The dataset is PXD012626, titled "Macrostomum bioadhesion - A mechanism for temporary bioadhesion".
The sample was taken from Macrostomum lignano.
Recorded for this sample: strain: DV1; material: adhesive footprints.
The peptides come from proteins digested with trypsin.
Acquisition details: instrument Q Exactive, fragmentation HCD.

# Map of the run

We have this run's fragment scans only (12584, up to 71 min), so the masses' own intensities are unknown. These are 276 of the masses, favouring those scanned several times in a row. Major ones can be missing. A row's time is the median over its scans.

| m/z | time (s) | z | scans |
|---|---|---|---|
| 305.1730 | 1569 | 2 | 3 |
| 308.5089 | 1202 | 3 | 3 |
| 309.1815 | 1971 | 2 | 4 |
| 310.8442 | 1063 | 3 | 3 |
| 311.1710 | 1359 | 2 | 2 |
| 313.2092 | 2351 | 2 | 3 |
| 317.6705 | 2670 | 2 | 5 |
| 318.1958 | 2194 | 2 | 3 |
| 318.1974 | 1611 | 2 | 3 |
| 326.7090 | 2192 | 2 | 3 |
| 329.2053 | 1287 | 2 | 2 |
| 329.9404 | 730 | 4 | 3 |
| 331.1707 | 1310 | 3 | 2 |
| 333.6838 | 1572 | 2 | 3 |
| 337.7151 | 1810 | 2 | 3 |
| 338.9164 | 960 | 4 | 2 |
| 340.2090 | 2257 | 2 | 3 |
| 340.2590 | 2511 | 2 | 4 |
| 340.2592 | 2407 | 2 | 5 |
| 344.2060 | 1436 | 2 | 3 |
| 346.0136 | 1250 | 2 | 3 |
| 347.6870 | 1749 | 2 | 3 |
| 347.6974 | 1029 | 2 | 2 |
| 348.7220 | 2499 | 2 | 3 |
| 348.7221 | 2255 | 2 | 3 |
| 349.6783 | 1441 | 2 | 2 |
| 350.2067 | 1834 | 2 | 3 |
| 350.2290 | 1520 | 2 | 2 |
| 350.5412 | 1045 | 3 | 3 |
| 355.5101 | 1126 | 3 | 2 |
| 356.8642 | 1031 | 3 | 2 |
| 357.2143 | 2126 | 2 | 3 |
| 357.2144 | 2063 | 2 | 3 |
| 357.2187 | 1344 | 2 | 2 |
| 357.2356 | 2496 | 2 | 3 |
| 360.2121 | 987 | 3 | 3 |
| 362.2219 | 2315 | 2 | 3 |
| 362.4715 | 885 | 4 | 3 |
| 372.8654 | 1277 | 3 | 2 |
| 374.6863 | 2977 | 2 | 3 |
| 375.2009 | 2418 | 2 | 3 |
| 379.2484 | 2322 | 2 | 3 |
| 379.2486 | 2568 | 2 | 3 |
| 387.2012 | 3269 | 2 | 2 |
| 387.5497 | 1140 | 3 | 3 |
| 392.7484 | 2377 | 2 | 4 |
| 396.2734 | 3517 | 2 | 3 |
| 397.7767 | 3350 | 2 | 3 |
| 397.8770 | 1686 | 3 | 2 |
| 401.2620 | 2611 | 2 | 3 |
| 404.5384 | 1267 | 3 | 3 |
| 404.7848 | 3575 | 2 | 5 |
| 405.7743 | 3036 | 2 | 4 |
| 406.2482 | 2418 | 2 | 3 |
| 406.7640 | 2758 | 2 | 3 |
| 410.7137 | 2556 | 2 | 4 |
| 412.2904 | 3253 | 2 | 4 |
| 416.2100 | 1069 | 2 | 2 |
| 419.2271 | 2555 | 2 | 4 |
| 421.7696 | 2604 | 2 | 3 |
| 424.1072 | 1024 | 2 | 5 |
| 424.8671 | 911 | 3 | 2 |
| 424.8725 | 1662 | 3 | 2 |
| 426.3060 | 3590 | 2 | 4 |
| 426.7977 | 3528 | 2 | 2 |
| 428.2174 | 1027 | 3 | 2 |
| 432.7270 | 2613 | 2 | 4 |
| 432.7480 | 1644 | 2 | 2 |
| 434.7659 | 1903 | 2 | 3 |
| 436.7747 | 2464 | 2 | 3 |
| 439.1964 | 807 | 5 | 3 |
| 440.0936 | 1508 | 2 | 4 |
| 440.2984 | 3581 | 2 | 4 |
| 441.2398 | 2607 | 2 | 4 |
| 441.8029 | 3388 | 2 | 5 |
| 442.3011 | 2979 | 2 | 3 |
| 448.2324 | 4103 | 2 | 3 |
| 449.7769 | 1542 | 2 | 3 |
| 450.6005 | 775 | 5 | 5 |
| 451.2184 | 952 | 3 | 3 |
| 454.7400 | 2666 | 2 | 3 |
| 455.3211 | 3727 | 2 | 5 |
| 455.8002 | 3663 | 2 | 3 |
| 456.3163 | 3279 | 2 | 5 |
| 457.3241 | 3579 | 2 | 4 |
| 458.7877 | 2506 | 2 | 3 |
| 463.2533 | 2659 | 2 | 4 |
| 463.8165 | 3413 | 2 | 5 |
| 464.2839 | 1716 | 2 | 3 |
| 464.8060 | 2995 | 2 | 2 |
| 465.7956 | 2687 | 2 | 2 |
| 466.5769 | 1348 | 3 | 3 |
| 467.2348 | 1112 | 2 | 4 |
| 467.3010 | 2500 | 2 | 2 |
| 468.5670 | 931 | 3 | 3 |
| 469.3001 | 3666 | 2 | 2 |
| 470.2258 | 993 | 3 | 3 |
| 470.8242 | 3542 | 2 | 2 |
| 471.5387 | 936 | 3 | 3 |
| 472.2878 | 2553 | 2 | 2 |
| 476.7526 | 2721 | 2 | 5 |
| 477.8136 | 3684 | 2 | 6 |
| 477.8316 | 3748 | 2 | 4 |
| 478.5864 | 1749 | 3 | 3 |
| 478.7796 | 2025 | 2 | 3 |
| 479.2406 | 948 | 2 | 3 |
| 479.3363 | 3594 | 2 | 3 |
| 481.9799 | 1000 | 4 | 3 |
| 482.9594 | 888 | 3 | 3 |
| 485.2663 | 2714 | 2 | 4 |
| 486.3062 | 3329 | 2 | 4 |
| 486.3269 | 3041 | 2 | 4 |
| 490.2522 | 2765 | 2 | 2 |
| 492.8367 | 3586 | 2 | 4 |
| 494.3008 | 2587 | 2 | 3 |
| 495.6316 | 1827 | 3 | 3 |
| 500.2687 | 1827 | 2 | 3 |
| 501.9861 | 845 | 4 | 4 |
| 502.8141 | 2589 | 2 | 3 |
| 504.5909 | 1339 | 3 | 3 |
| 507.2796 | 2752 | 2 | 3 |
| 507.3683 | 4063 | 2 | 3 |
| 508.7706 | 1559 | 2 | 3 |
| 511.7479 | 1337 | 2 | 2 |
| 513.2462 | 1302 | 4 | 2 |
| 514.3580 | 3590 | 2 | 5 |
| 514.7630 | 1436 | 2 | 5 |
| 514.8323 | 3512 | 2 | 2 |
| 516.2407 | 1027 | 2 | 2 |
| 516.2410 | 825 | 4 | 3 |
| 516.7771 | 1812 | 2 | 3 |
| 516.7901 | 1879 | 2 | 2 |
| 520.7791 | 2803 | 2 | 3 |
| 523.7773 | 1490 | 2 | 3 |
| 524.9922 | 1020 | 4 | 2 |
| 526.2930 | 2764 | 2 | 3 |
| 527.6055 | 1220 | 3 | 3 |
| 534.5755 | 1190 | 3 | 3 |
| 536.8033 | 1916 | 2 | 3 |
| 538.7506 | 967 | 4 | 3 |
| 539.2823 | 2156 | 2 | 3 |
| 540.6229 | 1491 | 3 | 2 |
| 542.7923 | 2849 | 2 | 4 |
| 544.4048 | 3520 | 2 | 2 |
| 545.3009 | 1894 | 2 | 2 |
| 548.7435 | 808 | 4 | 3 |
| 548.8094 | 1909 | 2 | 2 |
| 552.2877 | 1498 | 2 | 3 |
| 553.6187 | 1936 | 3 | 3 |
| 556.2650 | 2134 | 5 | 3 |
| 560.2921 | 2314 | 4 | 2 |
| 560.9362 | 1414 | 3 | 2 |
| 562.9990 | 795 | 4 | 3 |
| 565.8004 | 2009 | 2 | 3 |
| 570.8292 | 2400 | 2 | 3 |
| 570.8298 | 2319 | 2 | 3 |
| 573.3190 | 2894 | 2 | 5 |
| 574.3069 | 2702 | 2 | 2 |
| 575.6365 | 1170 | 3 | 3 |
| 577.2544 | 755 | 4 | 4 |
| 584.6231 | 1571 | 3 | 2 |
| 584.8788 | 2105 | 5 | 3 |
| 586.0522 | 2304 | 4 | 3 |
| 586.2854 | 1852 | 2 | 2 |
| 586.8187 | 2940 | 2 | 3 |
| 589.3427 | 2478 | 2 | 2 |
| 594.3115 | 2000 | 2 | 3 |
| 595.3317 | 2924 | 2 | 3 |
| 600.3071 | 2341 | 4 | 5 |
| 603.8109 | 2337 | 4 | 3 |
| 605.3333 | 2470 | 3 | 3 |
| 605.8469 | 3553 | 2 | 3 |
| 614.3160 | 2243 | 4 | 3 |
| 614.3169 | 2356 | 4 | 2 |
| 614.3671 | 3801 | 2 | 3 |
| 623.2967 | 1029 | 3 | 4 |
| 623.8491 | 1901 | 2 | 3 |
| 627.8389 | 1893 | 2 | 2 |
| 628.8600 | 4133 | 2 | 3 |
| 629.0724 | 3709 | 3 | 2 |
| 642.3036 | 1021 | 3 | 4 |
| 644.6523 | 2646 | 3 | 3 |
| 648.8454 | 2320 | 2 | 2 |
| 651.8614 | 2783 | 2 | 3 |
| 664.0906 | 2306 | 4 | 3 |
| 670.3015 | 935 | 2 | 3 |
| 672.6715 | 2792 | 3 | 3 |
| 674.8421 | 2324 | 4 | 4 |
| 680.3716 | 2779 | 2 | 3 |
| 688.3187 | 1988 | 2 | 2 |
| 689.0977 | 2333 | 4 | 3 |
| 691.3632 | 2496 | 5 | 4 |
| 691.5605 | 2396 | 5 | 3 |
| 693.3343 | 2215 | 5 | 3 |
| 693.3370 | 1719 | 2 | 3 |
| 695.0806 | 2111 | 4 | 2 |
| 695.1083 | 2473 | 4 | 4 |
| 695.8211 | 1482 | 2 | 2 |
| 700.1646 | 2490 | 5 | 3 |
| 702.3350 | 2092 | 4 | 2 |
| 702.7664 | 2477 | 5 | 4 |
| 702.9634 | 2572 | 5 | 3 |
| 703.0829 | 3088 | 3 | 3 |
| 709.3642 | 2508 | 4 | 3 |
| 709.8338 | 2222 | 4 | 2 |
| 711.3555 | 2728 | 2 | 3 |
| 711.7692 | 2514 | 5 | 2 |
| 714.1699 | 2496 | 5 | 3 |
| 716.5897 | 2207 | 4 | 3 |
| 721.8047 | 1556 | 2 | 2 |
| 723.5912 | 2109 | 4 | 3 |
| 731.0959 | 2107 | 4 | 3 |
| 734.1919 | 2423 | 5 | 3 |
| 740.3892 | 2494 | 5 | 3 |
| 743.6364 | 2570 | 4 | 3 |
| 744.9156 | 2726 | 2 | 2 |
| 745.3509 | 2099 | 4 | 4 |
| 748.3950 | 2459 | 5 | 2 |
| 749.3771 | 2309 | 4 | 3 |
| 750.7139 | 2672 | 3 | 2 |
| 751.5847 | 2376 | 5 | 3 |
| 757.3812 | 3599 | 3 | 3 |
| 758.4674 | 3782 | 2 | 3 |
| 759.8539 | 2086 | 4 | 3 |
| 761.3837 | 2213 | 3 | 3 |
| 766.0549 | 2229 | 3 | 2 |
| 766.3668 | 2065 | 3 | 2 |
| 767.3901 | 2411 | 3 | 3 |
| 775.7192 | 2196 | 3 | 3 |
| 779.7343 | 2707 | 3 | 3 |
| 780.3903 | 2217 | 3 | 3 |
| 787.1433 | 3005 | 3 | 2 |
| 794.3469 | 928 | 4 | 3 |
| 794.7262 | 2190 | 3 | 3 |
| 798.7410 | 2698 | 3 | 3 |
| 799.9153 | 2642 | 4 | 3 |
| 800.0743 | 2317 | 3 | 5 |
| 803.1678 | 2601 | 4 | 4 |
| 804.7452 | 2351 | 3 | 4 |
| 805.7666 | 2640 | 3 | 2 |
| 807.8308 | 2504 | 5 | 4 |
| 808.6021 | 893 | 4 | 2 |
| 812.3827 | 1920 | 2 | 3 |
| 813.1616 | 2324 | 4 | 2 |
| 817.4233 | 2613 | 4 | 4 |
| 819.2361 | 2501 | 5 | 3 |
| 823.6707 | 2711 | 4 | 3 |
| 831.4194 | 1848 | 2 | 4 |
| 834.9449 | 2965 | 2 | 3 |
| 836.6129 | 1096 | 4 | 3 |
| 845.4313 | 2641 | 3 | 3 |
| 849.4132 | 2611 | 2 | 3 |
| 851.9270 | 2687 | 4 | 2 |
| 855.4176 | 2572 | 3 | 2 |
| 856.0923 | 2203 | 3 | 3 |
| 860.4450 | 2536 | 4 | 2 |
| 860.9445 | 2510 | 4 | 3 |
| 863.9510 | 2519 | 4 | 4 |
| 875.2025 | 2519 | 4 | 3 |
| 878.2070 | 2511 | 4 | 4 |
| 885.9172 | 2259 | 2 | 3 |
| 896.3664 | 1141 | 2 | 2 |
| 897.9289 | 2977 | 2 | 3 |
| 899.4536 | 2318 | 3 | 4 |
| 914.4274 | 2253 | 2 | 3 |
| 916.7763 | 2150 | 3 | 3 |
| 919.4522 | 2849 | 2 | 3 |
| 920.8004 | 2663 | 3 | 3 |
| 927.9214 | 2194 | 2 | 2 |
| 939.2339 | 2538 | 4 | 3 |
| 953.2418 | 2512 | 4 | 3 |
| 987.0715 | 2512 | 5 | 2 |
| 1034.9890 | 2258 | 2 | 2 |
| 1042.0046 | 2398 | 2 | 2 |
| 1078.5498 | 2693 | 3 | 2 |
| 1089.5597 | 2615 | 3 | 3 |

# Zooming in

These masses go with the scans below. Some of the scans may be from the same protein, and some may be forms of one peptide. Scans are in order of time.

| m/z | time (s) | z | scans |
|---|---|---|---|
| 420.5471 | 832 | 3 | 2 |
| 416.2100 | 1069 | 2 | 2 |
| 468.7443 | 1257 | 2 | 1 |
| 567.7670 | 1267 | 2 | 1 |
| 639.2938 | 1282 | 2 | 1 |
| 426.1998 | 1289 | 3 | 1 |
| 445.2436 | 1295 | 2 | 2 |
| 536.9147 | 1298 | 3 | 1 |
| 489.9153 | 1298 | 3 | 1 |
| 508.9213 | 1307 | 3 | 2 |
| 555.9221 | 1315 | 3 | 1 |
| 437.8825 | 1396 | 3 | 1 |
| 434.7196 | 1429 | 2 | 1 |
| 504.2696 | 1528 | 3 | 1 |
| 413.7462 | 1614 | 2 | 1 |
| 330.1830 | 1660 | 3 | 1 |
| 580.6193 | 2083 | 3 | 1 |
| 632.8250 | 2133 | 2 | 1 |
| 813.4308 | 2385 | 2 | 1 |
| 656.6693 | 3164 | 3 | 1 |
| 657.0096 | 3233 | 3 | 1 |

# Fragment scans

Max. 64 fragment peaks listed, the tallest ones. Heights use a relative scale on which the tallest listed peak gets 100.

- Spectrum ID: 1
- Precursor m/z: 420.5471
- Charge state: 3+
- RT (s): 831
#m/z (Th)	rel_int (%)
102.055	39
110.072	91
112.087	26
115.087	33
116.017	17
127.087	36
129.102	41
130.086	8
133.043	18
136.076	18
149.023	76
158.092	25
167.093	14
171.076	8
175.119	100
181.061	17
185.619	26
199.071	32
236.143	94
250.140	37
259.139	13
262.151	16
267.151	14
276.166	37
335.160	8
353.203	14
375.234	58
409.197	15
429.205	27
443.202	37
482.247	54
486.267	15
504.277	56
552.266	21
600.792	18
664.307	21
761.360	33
Peptide: (+57.02)-RREPC(+57.02)EVTR - 75%
Source protein: VWFD domain-containing protein (BOX15_Mlig026472g1, A0A267H9D8), if the peptide is right
Identified fragments: {"y1 +R": 175.119, "y2 +T": 276.166, "y3 +V": 375.234, "y4 +E": 504.277, "y5 +C(+57.02)": 664.307, "y6 +P": 761.360, "b2^2+ +(+57.02)-RR": 185.619, "b3^2+ +E": 250.140, "b6^2+ +PC(+57.02)E": 443.202, "y1-17": 158.092, "y2-17": 259.139, "y4-18": 486.267, "b2-17": 353.203, "b3-17": 482.247, "imm(E)": 102.055, "imm(R-17)": 112.087, "imm(C(cam))": 133.043}

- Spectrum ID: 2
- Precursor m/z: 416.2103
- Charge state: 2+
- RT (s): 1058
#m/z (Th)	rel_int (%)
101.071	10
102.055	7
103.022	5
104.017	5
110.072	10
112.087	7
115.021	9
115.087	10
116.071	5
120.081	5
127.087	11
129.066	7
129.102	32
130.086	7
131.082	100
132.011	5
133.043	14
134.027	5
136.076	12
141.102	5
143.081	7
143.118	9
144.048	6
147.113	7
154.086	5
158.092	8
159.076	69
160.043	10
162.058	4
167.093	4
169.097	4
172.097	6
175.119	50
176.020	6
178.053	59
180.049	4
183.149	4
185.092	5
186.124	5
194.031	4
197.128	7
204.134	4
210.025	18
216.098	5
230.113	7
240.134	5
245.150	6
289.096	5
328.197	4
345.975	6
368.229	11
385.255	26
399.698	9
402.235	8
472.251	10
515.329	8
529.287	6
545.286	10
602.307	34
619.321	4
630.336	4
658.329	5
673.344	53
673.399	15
Peptide: SAAGC(+57.02)PLR - 99%
Source protein: VWFD domain-containing protein (BOX15_Mlig026472g1, A0A267H9D8)
Identified fragments: {"y1 +R": 175.119, "y3 +PL": 385.255, "y4 +C(+57.02)": 545.286, "y5 +G": 602.307, "y6 +A": 673.344, "b2 +SA": 159.076, "b3 +A": 230.113, "y1-17": 158.092, "y3-17": 368.229, "a2": 131.082, "AG-28 internal": 101.071, "AA-28 internal": 115.087, "AG internal": 129.066, "AA internal": 143.081, "AGC(+57.02) internal": 289.096, "imm(R-17)": 112.087, "imm(C(cam))": 133.043}

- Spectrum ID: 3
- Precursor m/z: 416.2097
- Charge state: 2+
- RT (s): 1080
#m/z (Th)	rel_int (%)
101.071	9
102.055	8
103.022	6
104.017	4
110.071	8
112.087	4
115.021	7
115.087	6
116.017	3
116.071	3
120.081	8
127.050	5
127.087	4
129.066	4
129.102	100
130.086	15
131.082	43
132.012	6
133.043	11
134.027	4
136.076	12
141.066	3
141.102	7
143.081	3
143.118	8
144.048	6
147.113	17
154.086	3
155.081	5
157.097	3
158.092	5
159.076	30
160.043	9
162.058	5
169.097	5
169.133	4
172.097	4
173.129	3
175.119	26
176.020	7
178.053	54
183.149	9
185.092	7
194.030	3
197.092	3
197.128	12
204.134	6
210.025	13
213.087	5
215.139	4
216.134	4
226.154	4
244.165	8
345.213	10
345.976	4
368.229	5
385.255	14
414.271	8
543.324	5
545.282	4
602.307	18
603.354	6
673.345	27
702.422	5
Same precursor as scan 2 and at about the same time. Shared peaks include scan 2's b2, y1, y3, y4, y5 and y6.
Peptide: SAAGC(+57.02)PLR - 99%
Source protein: VWFD domain-containing protein (BOX15_Mlig026472g1, A0A267H9D8)
Identified fragments: {"y1 +R": 175.119, "y3 +PL": 385.255, "y4 +C(+57.02)": 545.282, "y5 +G": 602.307, "y6 +A": 673.345, "b2 +SA": 159.076, "y1-17": 158.092, "y3-17": 368.229, "b2-18": 141.066, "a2": 131.082, "imm(R-17)": 112.087, "imm(C(cam))": 133.043}

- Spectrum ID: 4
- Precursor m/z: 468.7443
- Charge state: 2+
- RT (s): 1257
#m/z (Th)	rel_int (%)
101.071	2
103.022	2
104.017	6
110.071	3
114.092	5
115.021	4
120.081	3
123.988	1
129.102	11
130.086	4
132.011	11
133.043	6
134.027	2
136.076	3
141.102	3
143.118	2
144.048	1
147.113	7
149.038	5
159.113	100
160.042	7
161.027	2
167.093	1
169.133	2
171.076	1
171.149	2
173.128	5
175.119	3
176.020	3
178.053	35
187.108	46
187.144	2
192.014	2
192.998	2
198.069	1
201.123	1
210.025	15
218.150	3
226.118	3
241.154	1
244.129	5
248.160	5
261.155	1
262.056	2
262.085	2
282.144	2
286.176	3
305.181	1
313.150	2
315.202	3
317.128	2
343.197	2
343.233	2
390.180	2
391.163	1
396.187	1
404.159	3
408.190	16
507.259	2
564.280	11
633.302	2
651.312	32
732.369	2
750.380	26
Peptide: SVVSGVC(+57.02)TK - 99%
Source protein: VWFD domain-containing protein (BOX15_Mlig026472g1, A0A267H9D8)
Identified fragments: {"y1 +K": 147.113, "y2 +T": 248.160, "y3 +C(+57.02)": 408.190, "y4 +V": 507.259, "y5 +G": 564.280, "y6 +S": 651.312, "y7 +V": 750.380, "b2 +SV": 187.108, "b3 +V": 286.176, "y1-18": 129.102, "y1-17": 130.086, "y3-18": 390.180, "y3-17": 391.163, "y6-18": 633.302, "y7-18": 732.369, "a2": 159.113, "VSG-18 internal": 226.118, "VSG internal": 244.129, "C(+57.02)T internal": 262.085, "GVC(+57.02) internal": 317.128, "VVSG internal": 343.197, "SGVC(+57.02) internal": 404.159, "imm(C(cam))": 133.043}

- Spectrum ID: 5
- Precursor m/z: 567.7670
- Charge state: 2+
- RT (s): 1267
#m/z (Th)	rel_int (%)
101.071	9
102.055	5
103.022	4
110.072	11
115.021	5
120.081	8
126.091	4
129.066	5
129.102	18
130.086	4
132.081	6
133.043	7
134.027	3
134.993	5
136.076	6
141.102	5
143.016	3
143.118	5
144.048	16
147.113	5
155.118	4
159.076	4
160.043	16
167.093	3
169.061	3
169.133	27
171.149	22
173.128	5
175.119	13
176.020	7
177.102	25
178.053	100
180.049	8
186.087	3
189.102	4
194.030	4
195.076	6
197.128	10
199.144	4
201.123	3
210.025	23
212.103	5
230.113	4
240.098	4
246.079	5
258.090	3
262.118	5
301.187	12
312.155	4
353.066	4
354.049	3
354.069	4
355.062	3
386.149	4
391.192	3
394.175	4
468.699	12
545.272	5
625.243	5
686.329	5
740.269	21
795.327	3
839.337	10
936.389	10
Peptide: VVPVDC(+57.02)AC(+57.02)SK - 99%
Source protein: VWFD domain-containing protein (BOX15_Mlig026472g1, A0A267H9D8)
Identified fragments: {"y1 +K": 147.113, "y3 +C(+57.02)S": 394.175, "y5 +C(+57.02)A": 625.243, "y6 +D": 740.269, "y7 +V": 839.337, "y8 +P": 936.389, "y8^2+": 468.699, "b2 +VV": 199.144, "y1-18": 129.102, "y1-17": 130.086, "a2": 171.149, "imm(C(cam))": 133.043}

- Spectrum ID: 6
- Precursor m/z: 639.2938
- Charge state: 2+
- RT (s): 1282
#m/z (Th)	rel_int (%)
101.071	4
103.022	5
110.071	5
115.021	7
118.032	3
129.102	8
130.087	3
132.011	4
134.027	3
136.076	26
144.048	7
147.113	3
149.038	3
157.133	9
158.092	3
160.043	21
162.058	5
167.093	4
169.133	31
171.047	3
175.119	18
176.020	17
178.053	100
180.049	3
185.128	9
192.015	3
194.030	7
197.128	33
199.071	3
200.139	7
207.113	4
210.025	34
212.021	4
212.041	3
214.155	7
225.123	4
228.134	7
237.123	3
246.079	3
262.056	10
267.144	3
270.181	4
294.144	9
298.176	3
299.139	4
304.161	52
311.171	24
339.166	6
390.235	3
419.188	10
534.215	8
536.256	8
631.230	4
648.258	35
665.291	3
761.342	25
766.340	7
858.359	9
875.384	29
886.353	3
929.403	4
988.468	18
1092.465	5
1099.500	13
Peptide: IAYYTC(+57.02)DKDK with an M+1 precursor - 80%
Source protein: VWFD domain-containing protein (BOX15_Mlig026472g1, A0A267H9D8), if the peptide is right
Identified fragments: {"y1 +K": 147.113, "y3 +KD": 390.235, "y5 +C(+57.02)D": 665.291, "y6 +T": 766.340, "y7 +Y": 929.403, "y8 +Y": 1092.465, "b2 +IA": 185.128, "y1-18": 129.102, "y1-17": 130.087, "a2": 157.133, "imm(Y)": 136.076}

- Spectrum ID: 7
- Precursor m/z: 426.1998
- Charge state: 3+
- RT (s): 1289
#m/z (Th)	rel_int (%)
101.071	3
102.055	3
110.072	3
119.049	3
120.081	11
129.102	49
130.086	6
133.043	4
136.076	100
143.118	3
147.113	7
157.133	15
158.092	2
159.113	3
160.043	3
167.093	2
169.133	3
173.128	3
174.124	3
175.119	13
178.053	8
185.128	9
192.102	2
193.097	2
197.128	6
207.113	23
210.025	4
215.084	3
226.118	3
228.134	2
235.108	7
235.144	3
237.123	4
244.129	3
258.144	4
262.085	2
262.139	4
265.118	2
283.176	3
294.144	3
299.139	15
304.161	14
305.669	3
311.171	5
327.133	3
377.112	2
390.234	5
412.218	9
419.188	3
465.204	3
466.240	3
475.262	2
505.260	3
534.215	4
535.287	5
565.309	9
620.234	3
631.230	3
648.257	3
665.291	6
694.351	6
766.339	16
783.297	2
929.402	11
Peptide: IAYYTC(+57.02)DKDK - 99%
Source protein: VWFD domain-containing protein (BOX15_Mlig026472g1, A0A267H9D8)
Identified fragments: {"y1 +K": 147.113, "y2 +D": 262.139, "y3 +K": 390.234, "y4 +D": 505.260, "y5 +C(+57.02)": 665.291, "y6 +T": 766.339, "y7 +Y": 929.402, "y7^2+": 465.204, "b2 +IA": 185.128, "y1-18": 129.102, "y1-17": 130.086, "y2-18": 244.129, "a2": 157.133, "AY-28 internal": 207.113, "AY internal": 235.108, "YT-28 internal": 237.123, "TC(+57.02) internal": 262.085, "YT internal": 265.118, "YY-28 internal": 299.139, "YY internal": 327.133, "TC(+57.02)D internal": 377.112, "imm(C(cam))": 133.043, "imm(Y)": 136.076}

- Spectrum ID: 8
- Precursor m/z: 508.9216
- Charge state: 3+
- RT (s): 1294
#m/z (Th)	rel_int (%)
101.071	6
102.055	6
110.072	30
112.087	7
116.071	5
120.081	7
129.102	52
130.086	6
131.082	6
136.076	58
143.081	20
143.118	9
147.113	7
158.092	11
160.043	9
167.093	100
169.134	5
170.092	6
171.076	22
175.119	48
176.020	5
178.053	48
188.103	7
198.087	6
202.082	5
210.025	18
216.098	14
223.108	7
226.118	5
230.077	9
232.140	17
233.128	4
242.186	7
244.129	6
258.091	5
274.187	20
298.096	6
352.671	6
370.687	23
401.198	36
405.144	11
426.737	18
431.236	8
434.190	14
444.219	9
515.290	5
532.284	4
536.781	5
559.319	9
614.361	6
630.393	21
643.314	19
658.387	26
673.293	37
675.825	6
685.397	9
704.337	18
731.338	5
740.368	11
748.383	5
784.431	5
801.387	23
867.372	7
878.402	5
Peptide: RVTTTVH(+57.02)YGYDR - 40%
Source protein: VWFD domain-containing protein (BOX15_Mlig026472g1, A0A267H9D8), if the peptide is right
Identified fragments: {"y1 +R": 175.119, "y5": 673.293, "y6 +H(+57.02)": 867.372, "y6^2+": 434.190, "b5": 559.319, "b6 +V": 658.387, "b7^2+ +H(+57.02)": 426.737, "b9^2+ +YG": 536.781, "b11^2+ +YD": 675.825, "y1-17": 158.092, "b2-17^2+": 120.081, "a6": 630.393, "imm(H)": 110.072, "imm(R-17)": 112.087, "imm(Y)": 136.076}

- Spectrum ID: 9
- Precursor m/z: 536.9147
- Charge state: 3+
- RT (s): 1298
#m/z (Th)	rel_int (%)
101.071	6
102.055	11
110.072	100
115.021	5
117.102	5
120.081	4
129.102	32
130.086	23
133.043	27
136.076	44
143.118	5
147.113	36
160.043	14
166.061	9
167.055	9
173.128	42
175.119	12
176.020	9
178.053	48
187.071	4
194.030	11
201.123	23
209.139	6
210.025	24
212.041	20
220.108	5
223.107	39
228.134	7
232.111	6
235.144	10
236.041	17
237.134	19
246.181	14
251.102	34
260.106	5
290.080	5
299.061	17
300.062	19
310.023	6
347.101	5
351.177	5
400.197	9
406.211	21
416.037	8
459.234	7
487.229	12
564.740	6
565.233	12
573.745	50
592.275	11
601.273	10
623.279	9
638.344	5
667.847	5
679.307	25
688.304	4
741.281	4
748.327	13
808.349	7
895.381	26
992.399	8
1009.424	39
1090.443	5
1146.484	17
Peptide: ISYVHNSESGEC(+57.02)VK - 99%
Source protein: VWFD domain-containing protein (BOX15_Mlig026472g1, A0A267H9D8)
Identified fragments: {"y1 +K": 147.113, "y2 +V": 246.181, "y3 +C(+57.02)": 406.211, "y5 +GE": 592.275, "y6 +S": 679.307, "y7 +E": 808.349, "y8 +S": 895.381, "y9 +N": 1009.424, "y10 +H": 1146.484, "y10^2+": 573.745, "y11^2+ +V": 623.279, "y13^2+ +SY": 748.327, "b2 +IS": 201.123, "y1-18": 129.102, "y1-17": 130.086, "y9-17": 992.399, "y10-18^2+": 564.740, "y10-17^2+": 565.233, "a2": 173.128, "GE internal": 187.071, "VH-28 internal": 209.139, "SY-28 internal": 223.107, "C(+57.02)V-28 internal": 232.111, "VH internal": 237.134, "SY internal": 251.102, "C(+57.02)V internal": 260.106, "EC(+57.02) internal": 290.080, "GEC(+57.02) internal": 347.101, "VHN internal": 351.177, "YVH internal": 400.197, "SYVH internal": 487.229, "imm(E)": 102.055, "imm(H)": 110.072, "imm(C(cam))": 133.043, "imm(Y)": 136.076}

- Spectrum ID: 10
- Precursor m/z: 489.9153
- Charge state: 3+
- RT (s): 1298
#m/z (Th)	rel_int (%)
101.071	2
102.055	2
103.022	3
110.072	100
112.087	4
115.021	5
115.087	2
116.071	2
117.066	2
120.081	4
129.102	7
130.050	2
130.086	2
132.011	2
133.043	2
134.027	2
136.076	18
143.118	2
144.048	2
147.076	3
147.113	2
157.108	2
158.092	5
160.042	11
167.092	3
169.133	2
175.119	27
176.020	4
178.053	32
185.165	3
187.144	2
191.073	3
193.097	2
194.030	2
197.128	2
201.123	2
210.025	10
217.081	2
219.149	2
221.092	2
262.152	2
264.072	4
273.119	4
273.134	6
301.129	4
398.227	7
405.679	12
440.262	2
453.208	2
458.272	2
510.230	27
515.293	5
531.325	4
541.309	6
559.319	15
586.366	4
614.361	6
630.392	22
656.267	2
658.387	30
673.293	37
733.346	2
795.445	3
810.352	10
Peptide: RVTTTVHYGYDR - 99%
Source protein: VWFD domain-containing protein (BOX15_Mlig026472g1, A0A267H9D8)
Identified fragments: {"y1 +R": 175.119, "y3 +YD": 453.208, "y4 +G": 510.230, "y5 +Y": 673.293, "y6 +H": 810.352, "y6^2+": 405.679, "b4": 458.272, "b5 +T": 559.319, "b6 +V": 658.387, "b7 +H": 795.445, "b7^2+": 398.227, "y1-18": 157.108, "y1-17": 158.092, "y2-17": 273.119, "y5-17": 656.267, "b2-17^2+": 120.081, "b4-18": 440.262, "b5-18": 541.309, "a5": 531.325, "a6": 630.392, "YG-28 internal": 193.097, "VT internal": 201.123, "YG internal": 221.092, "HY-28 internal": 273.134, "HY internal": 301.129, "imm(H)": 110.072, "imm(R-17)": 112.087, "imm(Y)": 136.076}

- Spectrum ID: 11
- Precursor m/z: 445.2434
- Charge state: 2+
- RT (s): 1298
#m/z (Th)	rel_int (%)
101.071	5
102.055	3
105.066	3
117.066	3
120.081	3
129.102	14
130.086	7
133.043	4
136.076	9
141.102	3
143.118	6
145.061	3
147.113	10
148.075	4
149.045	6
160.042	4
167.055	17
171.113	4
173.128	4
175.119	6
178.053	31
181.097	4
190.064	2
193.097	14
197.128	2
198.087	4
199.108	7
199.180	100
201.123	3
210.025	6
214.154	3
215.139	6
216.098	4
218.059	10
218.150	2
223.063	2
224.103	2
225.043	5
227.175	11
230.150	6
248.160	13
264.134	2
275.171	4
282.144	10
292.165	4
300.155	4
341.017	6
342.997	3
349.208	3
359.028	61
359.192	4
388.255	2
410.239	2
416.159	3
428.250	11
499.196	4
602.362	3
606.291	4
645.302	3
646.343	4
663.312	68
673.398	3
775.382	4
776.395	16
Peptide: LIGC(+57.02)PTTK - 95%
Source protein: VWFD domain-containing protein (BOX15_Mlig026472g1, A0A267H9D8)
Identified fragments: {"y1 +K": 147.113, "y2 +T": 248.160, "y3 +T": 349.208, "y5 +C(+57.02)P": 606.291, "y6 +G": 663.312, "y7 +I": 776.395, "b2 +LI": 227.175, "y1-18": 129.102, "y1-17": 130.086, "y2-18": 230.150, "y4-18": 428.250, "y6-18": 645.302, "a2": 199.180, "IG-28 internal": 143.118, "IG internal": 171.113, "PT-18 internal": 181.097, "GC(+57.02)-28 internal": 190.064, "PT internal": 199.108, "GC(+57.02) internal": 218.059, "PTT-18 internal": 282.144, "PTT internal": 300.155, "GC(+57.02)PT internal": 416.159, "imm(C(cam))": 133.043}

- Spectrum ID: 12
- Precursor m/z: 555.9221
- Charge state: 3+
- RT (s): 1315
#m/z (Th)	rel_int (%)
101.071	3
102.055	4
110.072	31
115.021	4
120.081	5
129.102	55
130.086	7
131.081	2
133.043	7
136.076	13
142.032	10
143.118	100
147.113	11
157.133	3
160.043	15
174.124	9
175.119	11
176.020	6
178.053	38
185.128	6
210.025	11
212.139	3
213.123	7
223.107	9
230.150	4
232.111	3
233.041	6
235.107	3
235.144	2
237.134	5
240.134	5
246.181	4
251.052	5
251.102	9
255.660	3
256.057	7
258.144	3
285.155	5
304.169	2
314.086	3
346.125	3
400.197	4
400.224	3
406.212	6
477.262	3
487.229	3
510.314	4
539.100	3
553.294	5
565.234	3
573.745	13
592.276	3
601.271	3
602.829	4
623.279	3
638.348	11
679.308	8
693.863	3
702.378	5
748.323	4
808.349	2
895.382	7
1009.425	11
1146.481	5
Against scan 9, this peptide measures about 57.02 Da heavier. The peaks in common include scan 9's y6, y7, y8, y9, y10, y10^2+, y11^2+ and y13^2+. Shifted by that mass: scan 9's b2 to 258.144.
Peptide: (+57.02)-ISYVHNSESGEC(+57.02)VK - 90%
Source protein: VWFD domain-containing protein (BOX15_Mlig026472g1, A0A267H9D8)
Identified fragments: {"y1 +K": 147.113, "y2 +V": 246.181, "y3 +C(+57.02)": 406.212, "y5 +GE": 592.276, "y6 +S": 679.308, "y7 +E": 808.349, "y8 +S": 895.382, "y9 +N": 1009.425, "y10 +H": 1146.481, "y10^2+": 573.745, "y11^2+ +V": 623.279, "y13^2+ +SY": 748.323, "b2 +(+57.02)-IS": 258.144, "y1-18": 129.102, "y1-17": 130.086, "y10-17^2+": 565.234, "b2-18": 240.134, "a1": 143.118, "a2": 230.150, "SY-28 internal": 223.107, "VH internal": 237.134, "SY internal": 251.102, "YVH internal": 400.197, "SYVH internal": 487.229, "imm(E)": 102.055, "imm(H)": 110.072, "imm(C(cam))": 133.043, "imm(Y)": 136.076}

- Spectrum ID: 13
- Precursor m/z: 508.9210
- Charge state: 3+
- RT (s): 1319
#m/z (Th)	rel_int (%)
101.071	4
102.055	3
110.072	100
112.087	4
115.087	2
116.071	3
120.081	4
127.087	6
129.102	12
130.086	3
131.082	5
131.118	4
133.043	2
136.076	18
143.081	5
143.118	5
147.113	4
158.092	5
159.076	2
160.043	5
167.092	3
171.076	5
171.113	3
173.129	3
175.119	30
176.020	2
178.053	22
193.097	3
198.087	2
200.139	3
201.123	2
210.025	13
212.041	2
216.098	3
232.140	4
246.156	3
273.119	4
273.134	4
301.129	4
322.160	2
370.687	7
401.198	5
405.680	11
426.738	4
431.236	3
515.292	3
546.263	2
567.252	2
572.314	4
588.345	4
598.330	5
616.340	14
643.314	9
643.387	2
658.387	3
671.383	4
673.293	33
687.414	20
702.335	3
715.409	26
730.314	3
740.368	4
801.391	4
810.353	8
Peptide: (+57.02)-RVTTTVHYGYDR - 35%
Source protein: VWFD domain-containing protein (BOX15_Mlig026472g1, A0A267H9D8), if the peptide is right
Identified fragments: {"y1 +R": 175.119, "y5": 673.293, "y6 +H": 810.353, "y6^2+": 405.680, "b4": 515.292, "b5 +T": 616.340, "b6 +V": 715.409, "b7^2+ +H": 426.738, "y1-17": 158.092, "y2-17": 273.119, "b5-18": 598.330, "a5": 588.345, "a6": 687.414, "VT-28 internal": 173.129, "VT internal": 201.123, "HY-28 internal": 273.134, "HY internal": 301.129, "imm(H)": 110.072, "imm(R-17)": 112.087, "imm(Y)": 136.076}

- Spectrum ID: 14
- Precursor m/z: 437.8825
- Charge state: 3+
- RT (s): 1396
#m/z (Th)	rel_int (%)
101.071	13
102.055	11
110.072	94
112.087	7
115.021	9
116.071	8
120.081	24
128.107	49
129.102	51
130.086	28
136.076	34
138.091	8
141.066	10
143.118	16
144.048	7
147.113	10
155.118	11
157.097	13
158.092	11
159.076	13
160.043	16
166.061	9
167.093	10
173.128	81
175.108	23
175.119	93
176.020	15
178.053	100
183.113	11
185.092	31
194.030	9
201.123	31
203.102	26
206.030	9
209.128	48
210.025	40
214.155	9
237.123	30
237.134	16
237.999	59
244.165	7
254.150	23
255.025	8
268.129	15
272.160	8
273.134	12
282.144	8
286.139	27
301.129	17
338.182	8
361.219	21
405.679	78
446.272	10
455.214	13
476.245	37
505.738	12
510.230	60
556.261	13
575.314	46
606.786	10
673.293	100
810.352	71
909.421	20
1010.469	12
Compared with scan 10, this peptide measures about 156.10 Da lighter. The peaks in common include that scan's y1, y4, y5, y6 and y6^2+.
Peptide: VTTTVHYGYDR - 99%
Source protein: VWFD domain-containing protein (BOX15_Mlig026472g1, A0A267H9D8)
Identified fragments: {"y1 +R": 175.119, "y4 +GYD": 510.230, "y5 +Y": 673.293, "y6 +H": 810.352, "y6^2+": 405.679, "y7 +V": 909.421, "y7^2+": 455.214, "y8 +T": 1010.469, "y8^2+": 505.738, "y9^2+ +T": 556.261, "y10^2+ +T": 606.786, "b2 +VT": 201.123, "y1-17": 158.092, "b2-18": 183.113, "a2": 173.128, "TT-28 internal": 175.108, "TT-18 internal": 185.092, "TT internal": 203.102, "VH internal": 237.134, "HY-28 internal": 273.134, "HY internal": 301.129, "TVH internal": 338.182, "imm(H)": 110.072, "imm(R-17)": 112.087, "imm(Y)": 136.076}

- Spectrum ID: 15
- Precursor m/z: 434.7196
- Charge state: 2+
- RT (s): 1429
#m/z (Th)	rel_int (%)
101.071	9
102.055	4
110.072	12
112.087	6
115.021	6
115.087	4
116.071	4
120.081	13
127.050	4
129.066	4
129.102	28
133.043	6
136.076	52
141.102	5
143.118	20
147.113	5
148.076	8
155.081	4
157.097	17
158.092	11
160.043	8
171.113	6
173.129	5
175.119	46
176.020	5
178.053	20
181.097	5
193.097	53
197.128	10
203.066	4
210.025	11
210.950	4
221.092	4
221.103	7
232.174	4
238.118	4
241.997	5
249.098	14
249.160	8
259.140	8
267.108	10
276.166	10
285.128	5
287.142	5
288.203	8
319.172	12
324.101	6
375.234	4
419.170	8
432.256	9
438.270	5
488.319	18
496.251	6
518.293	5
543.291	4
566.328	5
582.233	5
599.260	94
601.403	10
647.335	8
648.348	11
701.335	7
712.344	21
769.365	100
Peptide: VGIYC(+57.02)TR - 90%
Source protein: VWFD domain-containing protein (BOX15_Mlig026472g1, A0A267H9D8)
Identified fragments: {"y1 +R": 175.119, "y2 +T": 276.166, "y4 +YC(+57.02)": 599.260, "y5 +I": 712.344, "y6 +G": 769.365, "b2 +VG": 157.097, "y1-17": 158.092, "y2-17": 259.140, "y3-17": 419.170, "y4-17": 582.233, "a2": 129.102, "GI-28 internal": 143.118, "GI internal": 171.113, "YC(+57.02) internal": 324.101, "imm(R-17)": 112.087, "imm(C(cam))": 133.043, "imm(Y)": 136.076}

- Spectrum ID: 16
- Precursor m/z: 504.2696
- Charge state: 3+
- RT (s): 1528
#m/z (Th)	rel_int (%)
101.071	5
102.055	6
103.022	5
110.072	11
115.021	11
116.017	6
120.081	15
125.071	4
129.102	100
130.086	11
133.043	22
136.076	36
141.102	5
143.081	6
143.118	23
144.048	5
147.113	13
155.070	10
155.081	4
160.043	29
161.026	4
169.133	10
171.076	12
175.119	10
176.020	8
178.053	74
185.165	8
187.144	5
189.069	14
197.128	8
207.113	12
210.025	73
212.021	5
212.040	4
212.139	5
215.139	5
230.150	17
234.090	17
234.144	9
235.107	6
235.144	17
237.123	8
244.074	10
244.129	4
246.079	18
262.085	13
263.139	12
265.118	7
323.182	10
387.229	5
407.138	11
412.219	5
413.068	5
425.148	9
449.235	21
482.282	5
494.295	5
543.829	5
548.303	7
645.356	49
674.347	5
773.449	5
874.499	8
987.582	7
Peptide: C(+57.02)TYVLTKPVSGASK - 99%
Source protein: VWFD domain-containing protein (BOX15_Mlig026472g1, A0A267H9D8)
Identified fragments: {"y1 +K": 147.113, "y2 +S": 234.144, "y5 +SGA": 449.235, "y6 +V": 548.303, "y7 +P": 645.356, "y7^2+": 323.182, "y8 +K": 773.449, "y8^2+": 387.229, "y9 +T": 874.499, "y10 +L": 987.582, "y10^2+": 494.295, "y11^2+ +V": 543.829, "b2 +C(+57.02)T": 262.085, "b3 +Y": 425.148, "y1-18": 129.102, "y1-17": 130.086, "b2-18": 244.074, "b3-18": 407.138, "a1": 133.043, "a2": 234.090, "VSG internal": 244.129, "PVSGA internal": 412.219, "imm(Y)": 136.076}

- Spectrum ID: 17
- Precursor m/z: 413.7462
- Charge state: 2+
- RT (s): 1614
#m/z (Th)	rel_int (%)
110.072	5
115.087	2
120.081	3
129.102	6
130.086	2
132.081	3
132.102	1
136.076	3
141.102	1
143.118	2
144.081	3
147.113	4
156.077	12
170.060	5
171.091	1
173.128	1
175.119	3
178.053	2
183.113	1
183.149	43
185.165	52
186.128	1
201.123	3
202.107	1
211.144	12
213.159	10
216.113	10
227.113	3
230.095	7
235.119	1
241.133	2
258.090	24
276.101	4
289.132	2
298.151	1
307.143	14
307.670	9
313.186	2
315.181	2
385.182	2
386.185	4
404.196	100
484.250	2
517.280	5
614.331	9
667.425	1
Peptide: LVPIPC(+57.02)K - 99%
Source protein: VWFD domain-containing protein (BOX15_Mlig026472g1, A0A267H9D8)
Identified fragments: {"y1 +K": 147.113, "y2 +C(+57.02)": 307.143, "y3 +P": 404.196, "y4 +I": 517.280, "y5 +P": 614.331, "y5^2+": 307.670, "b2 +LV": 213.159, "y1-18": 129.102, "y1-17": 130.086, "y2-18": 289.132, "y3-18": 386.185, "a2": 185.165, "PI-28 internal": 183.149, "PI internal": 211.144, "PC(+57.02)-28 internal": 230.095, "PC(+57.02) internal": 258.090}

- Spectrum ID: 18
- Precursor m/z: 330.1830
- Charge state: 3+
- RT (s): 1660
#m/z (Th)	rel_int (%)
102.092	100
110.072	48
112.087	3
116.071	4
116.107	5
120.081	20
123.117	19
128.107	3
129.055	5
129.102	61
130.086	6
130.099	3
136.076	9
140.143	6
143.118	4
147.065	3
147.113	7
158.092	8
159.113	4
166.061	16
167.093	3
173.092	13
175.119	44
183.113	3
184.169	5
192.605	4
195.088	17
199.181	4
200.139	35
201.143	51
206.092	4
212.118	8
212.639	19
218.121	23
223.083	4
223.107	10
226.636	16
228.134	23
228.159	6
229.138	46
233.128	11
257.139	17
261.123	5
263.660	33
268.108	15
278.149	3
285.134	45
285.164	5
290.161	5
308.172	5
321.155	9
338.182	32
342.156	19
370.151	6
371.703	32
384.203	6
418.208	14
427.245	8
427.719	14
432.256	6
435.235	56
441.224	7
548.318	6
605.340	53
Peptide: VFHGLPYR - 99%
Source protein: VWFD domain-containing protein (BOX15_Mlig026472g1, A0A267H9D8)
Identified fragments: {"y1 +R": 175.119, "y2 +Y": 338.182, "y3 +P": 435.235, "y3^2+": 218.121, "y4 +L": 548.318, "y5 +G": 605.340, "y6^2+ +H": 371.703, "b3 +VFH": 384.203, "b3^2+": 192.605, "b4 +G": 441.224, "y1-17": 158.092, "y2-17": 321.155, "y3-17": 418.208, "HGL internal": 308.172, "FHG internal": 342.156, "imm(H)": 110.072, "imm(R-17)": 112.087, "imm(F)": 120.081, "imm(Y)": 136.076}

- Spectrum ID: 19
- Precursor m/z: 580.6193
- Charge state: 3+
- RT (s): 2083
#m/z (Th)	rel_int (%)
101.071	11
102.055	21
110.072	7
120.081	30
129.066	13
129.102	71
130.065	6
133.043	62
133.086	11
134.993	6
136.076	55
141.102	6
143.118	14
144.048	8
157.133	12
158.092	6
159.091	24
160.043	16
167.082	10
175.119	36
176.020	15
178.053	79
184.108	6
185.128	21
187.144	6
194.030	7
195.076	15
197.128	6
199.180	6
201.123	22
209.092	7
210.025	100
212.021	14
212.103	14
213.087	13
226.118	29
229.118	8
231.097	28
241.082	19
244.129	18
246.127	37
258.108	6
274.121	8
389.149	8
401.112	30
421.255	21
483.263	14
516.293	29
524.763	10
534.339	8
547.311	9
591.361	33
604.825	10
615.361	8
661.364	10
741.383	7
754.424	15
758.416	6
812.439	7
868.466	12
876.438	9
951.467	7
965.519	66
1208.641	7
Peptide: EEC(+57.02)IDKPNYGLFVR - 99%
Source protein: VWFD domain-containing protein (BOX15_Mlig026472g1, A0A267H9D8)
Identified fragments: {"y1 +R": 175.119, "y3 +FV": 421.255, "y4 +L": 534.339, "y5 +G": 591.361, "y6 +Y": 754.424, "y7 +N": 868.466, "y8 +P": 965.519, "y8^2+": 483.263, "y9^2+ +K": 547.311, "y10 +D": 1208.641, "y10^2+": 604.825, "y11^2+ +I": 661.364, "y12^2+ +C(+57.02)": 741.383, "y1-17": 158.092, "b2-18": 241.082, "b3-18": 401.112, "a1": 102.055, "a2": 231.097, "C(+57.02)ID internal": 389.149, "imm(F)": 120.081, "imm(C(cam))": 133.043, "imm(Y)": 136.076}

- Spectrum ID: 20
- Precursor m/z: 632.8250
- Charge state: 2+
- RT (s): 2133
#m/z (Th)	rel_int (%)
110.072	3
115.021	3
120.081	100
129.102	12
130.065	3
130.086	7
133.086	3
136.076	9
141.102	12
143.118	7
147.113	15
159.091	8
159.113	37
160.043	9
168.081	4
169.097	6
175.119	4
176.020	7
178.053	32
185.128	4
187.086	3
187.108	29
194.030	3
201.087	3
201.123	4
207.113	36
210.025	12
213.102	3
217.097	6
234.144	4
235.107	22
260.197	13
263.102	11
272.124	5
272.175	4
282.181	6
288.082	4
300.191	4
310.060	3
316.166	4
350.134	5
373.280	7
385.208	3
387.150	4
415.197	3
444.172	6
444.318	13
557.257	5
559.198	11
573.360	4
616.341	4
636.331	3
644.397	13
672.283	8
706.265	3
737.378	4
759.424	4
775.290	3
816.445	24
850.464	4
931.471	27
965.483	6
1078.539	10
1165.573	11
Peptide: VSFDGDAEAIIK - 99%
Source protein: VWFD domain-containing protein (BOX15_Mlig026472g1, A0A267H9D8)
Identified fragments: {"y1 +K": 147.113, "y2 +I": 260.197, "y3 +I": 373.280, "y4 +A": 444.318, "y5 +E": 573.360, "y6 +A": 644.397, "y7 +D": 759.424, "y8 +G": 816.445, "y9 +D": 931.471, "y10 +F": 1078.539, "y11 +S": 1165.573, "b2 +VS": 187.108, "y1-18": 129.102, "y1-17": 130.086, "b2-18": 169.097, "b3-18": 316.166, "a2": 159.113, "AI internal": 185.128, "AE internal": 201.087, "SF-28 internal": 207.113, "SF-18 internal": 217.097, "SF internal": 235.107, "FD internal": 263.102, "AEA internal": 272.124, "DGD internal": 288.082, "SFD internal": 350.134, "AEAI internal": 385.208, "DAEA internal": 387.150, "imm(F)": 120.081}

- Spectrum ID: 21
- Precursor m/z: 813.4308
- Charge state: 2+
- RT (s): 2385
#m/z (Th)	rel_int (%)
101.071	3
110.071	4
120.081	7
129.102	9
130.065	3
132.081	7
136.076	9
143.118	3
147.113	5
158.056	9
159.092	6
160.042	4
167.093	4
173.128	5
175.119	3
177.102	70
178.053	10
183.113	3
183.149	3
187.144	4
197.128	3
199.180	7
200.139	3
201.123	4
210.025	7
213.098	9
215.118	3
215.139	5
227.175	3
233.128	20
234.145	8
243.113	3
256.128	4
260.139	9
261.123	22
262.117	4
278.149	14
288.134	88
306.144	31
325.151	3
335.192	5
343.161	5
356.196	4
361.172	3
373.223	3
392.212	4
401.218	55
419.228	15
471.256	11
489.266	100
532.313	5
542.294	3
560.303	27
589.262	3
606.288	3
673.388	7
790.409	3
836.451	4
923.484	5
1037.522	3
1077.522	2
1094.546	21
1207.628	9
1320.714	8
Peptide: (+57.02)-FTLIGNSYLAPGTSK - 70%
Source protein: VWFD domain-containing protein (BOX15_Mlig026472g1, A0A267H9D8), if the peptide is right
Identified fragments: {"y1 +K": 147.113, "y2 +S": 234.145, "y3 +T": 335.192, "y4 +G": 392.212, "y5 +P": 489.266, "y6 +A": 560.303, "y7 +L": 673.388, "y8 +Y": 836.451, "y9 +S": 923.484, "y10 +N": 1037.522, "y11 +G": 1094.546, "y12 +I": 1207.628, "y13 +L": 1320.714, "b2 +(+57.02)-FT": 306.144, "b3 +L": 419.228, "b4 +I": 532.313, "b7 +GNS": 790.409, "y1-18": 129.102, "y5-18": 471.256, "y6-18": 542.294, "y11-17": 1077.522, "b2-18": 288.134, "b3-18": 401.218, "a1": 177.102, "a2": 278.149, "TL-28 internal": 187.144, "TL-18 internal": 197.128, "LI-28 internal": 199.180, "TL internal": 215.139, "LI internal": 227.175, "PGT internal": 256.128, "PGTS internal": 343.161, "imm(F)": 120.081, "imm(Y)": 136.076}

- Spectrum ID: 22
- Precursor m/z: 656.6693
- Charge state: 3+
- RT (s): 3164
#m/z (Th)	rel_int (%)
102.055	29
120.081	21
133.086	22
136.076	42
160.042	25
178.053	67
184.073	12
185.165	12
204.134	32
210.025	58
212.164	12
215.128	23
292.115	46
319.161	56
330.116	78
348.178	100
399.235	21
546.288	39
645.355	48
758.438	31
Peptide: GGSPYTYLEELIVNIN(+0.98)GK - 90%
Source protein: VWFD domain-containing protein (BOX15_Mlig026472g1, A0A267H9D8)
Identified fragments: {"y2 +GK": 204.134, "y3 +N(+0.98)": 319.161, "y5 +NI": 546.288, "y6 +V": 645.355, "y7 +I": 758.438, "b3-18": 184.073, "imm(E)": 102.055, "imm(Y)": 136.076}

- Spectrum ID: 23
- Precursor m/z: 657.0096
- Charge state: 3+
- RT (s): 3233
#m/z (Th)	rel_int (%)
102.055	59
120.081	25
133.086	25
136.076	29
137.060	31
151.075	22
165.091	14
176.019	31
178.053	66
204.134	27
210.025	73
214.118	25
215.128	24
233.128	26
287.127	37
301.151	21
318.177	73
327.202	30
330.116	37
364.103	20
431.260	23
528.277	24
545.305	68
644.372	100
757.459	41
Peptide: GGSPYTYLEELIVNINGK with an M+2 precursor - 90%
Source protein: VWFD domain-containing protein (BOX15_Mlig026472g1, A0A267H9D8)
Identified fragments: {"y2 +GK": 204.134, "y3 +N": 318.177, "y4 +I": 431.260, "y5 +N": 545.305, "y6 +V": 644.372, "y7 +I": 757.459, "y3-17": 301.151, "y5-17": 528.277, "VN internal": 214.118, "IVN internal": 327.202, "imm(E)": 102.055, "imm(Y)": 136.076}

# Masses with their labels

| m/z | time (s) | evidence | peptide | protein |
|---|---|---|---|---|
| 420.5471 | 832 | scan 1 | (+57.02)-RREPC(+57.02)EVTR (uncertain) | VWFD domain-containing protein (A0A267H9D8), if the peptide is right |
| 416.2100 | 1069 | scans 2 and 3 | SAAGC(+57.02)PLR | VWFD domain-containing protein (A0A267H9D8) |
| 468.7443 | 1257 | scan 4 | SVVSGVC(+57.02)TK | VWFD domain-containing protein (A0A267H9D8) |
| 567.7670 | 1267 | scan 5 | VVPVDC(+57.02)AC(+57.02)SK | VWFD domain-containing protein (A0A267H9D8) |
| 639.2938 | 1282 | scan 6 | IAYYTC(+57.02)DKDK with an M+1 precursor (uncertain) | VWFD domain-containing protein (A0A267H9D8), if the peptide is right |
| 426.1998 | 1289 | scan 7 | IAYYTC(+57.02)DKDK | VWFD domain-containing protein (A0A267H9D8) |
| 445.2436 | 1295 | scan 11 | LIGC(+57.02)PTTK | VWFD domain-containing protein (A0A267H9D8) |
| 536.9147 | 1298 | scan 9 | ISYVHNSESGEC(+57.02)VK | VWFD domain-containing protein (A0A267H9D8) |
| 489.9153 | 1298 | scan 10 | RVTTTVHYGYDR | VWFD domain-containing protein (A0A267H9D8) |
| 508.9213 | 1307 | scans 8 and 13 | RVTTTVH(+57.02)YGYDR (only a guess) | VWFD domain-containing protein (A0A267H9D8), if the peptide is right |
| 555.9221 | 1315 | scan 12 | (+57.02)-ISYVHNSESGEC(+57.02)VK | VWFD domain-containing protein (A0A267H9D8) |
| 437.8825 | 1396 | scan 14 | VTTTVHYGYDR | VWFD domain-containing protein (A0A267H9D8) |
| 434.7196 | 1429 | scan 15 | VGIYC(+57.02)TR | VWFD domain-containing protein (A0A267H9D8) |
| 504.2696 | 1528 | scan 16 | C(+57.02)TYVLTKPVSGASK | VWFD domain-containing protein (A0A267H9D8) |
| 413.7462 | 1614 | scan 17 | LVPIPC(+57.02)K | VWFD domain-containing protein (A0A267H9D8) |
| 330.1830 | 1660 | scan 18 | VFHGLPYR | VWFD domain-containing protein (A0A267H9D8) |
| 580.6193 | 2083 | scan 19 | EEC(+57.02)IDKPNYGLFVR | VWFD domain-containing protein (A0A267H9D8) |
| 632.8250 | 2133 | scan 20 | VSFDGDAEAIIK | VWFD domain-containing protein (A0A267H9D8) |
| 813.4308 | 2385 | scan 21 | (+57.02)-FTLIGNSYLAPGTSK (uncertain) | VWFD domain-containing protein (A0A267H9D8), if the peptide is right |
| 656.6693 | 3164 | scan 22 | GGSPYTYLEELIVNIN(+0.98)GK | VWFD domain-containing protein (A0A267H9D8) |
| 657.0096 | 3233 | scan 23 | GGSPYTYLEELIVNINGK with an M+2 precursor | VWFD domain-containing protein (A0A267H9D8) |

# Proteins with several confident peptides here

- Scans 2, 3, 4, 5, 7, 9, 10, 11, 12, 14, 15, 16, 17, 18, 19, 20, 22 and 23: 15 peptides of VWFD domain-containing protein (BOX15_Mlig026472g1, A0A267H9D8). These scans cover residues 46-57, 105-118, 132-149, 164-171, 197-208, 353-360, 528-536, 577-583, 674-683, 756-765, 769-776, 846-859, 877-890 and 1083-1089 of its 3797 residues. Scans 1, 6, 8, 13 and 21 may belong here too.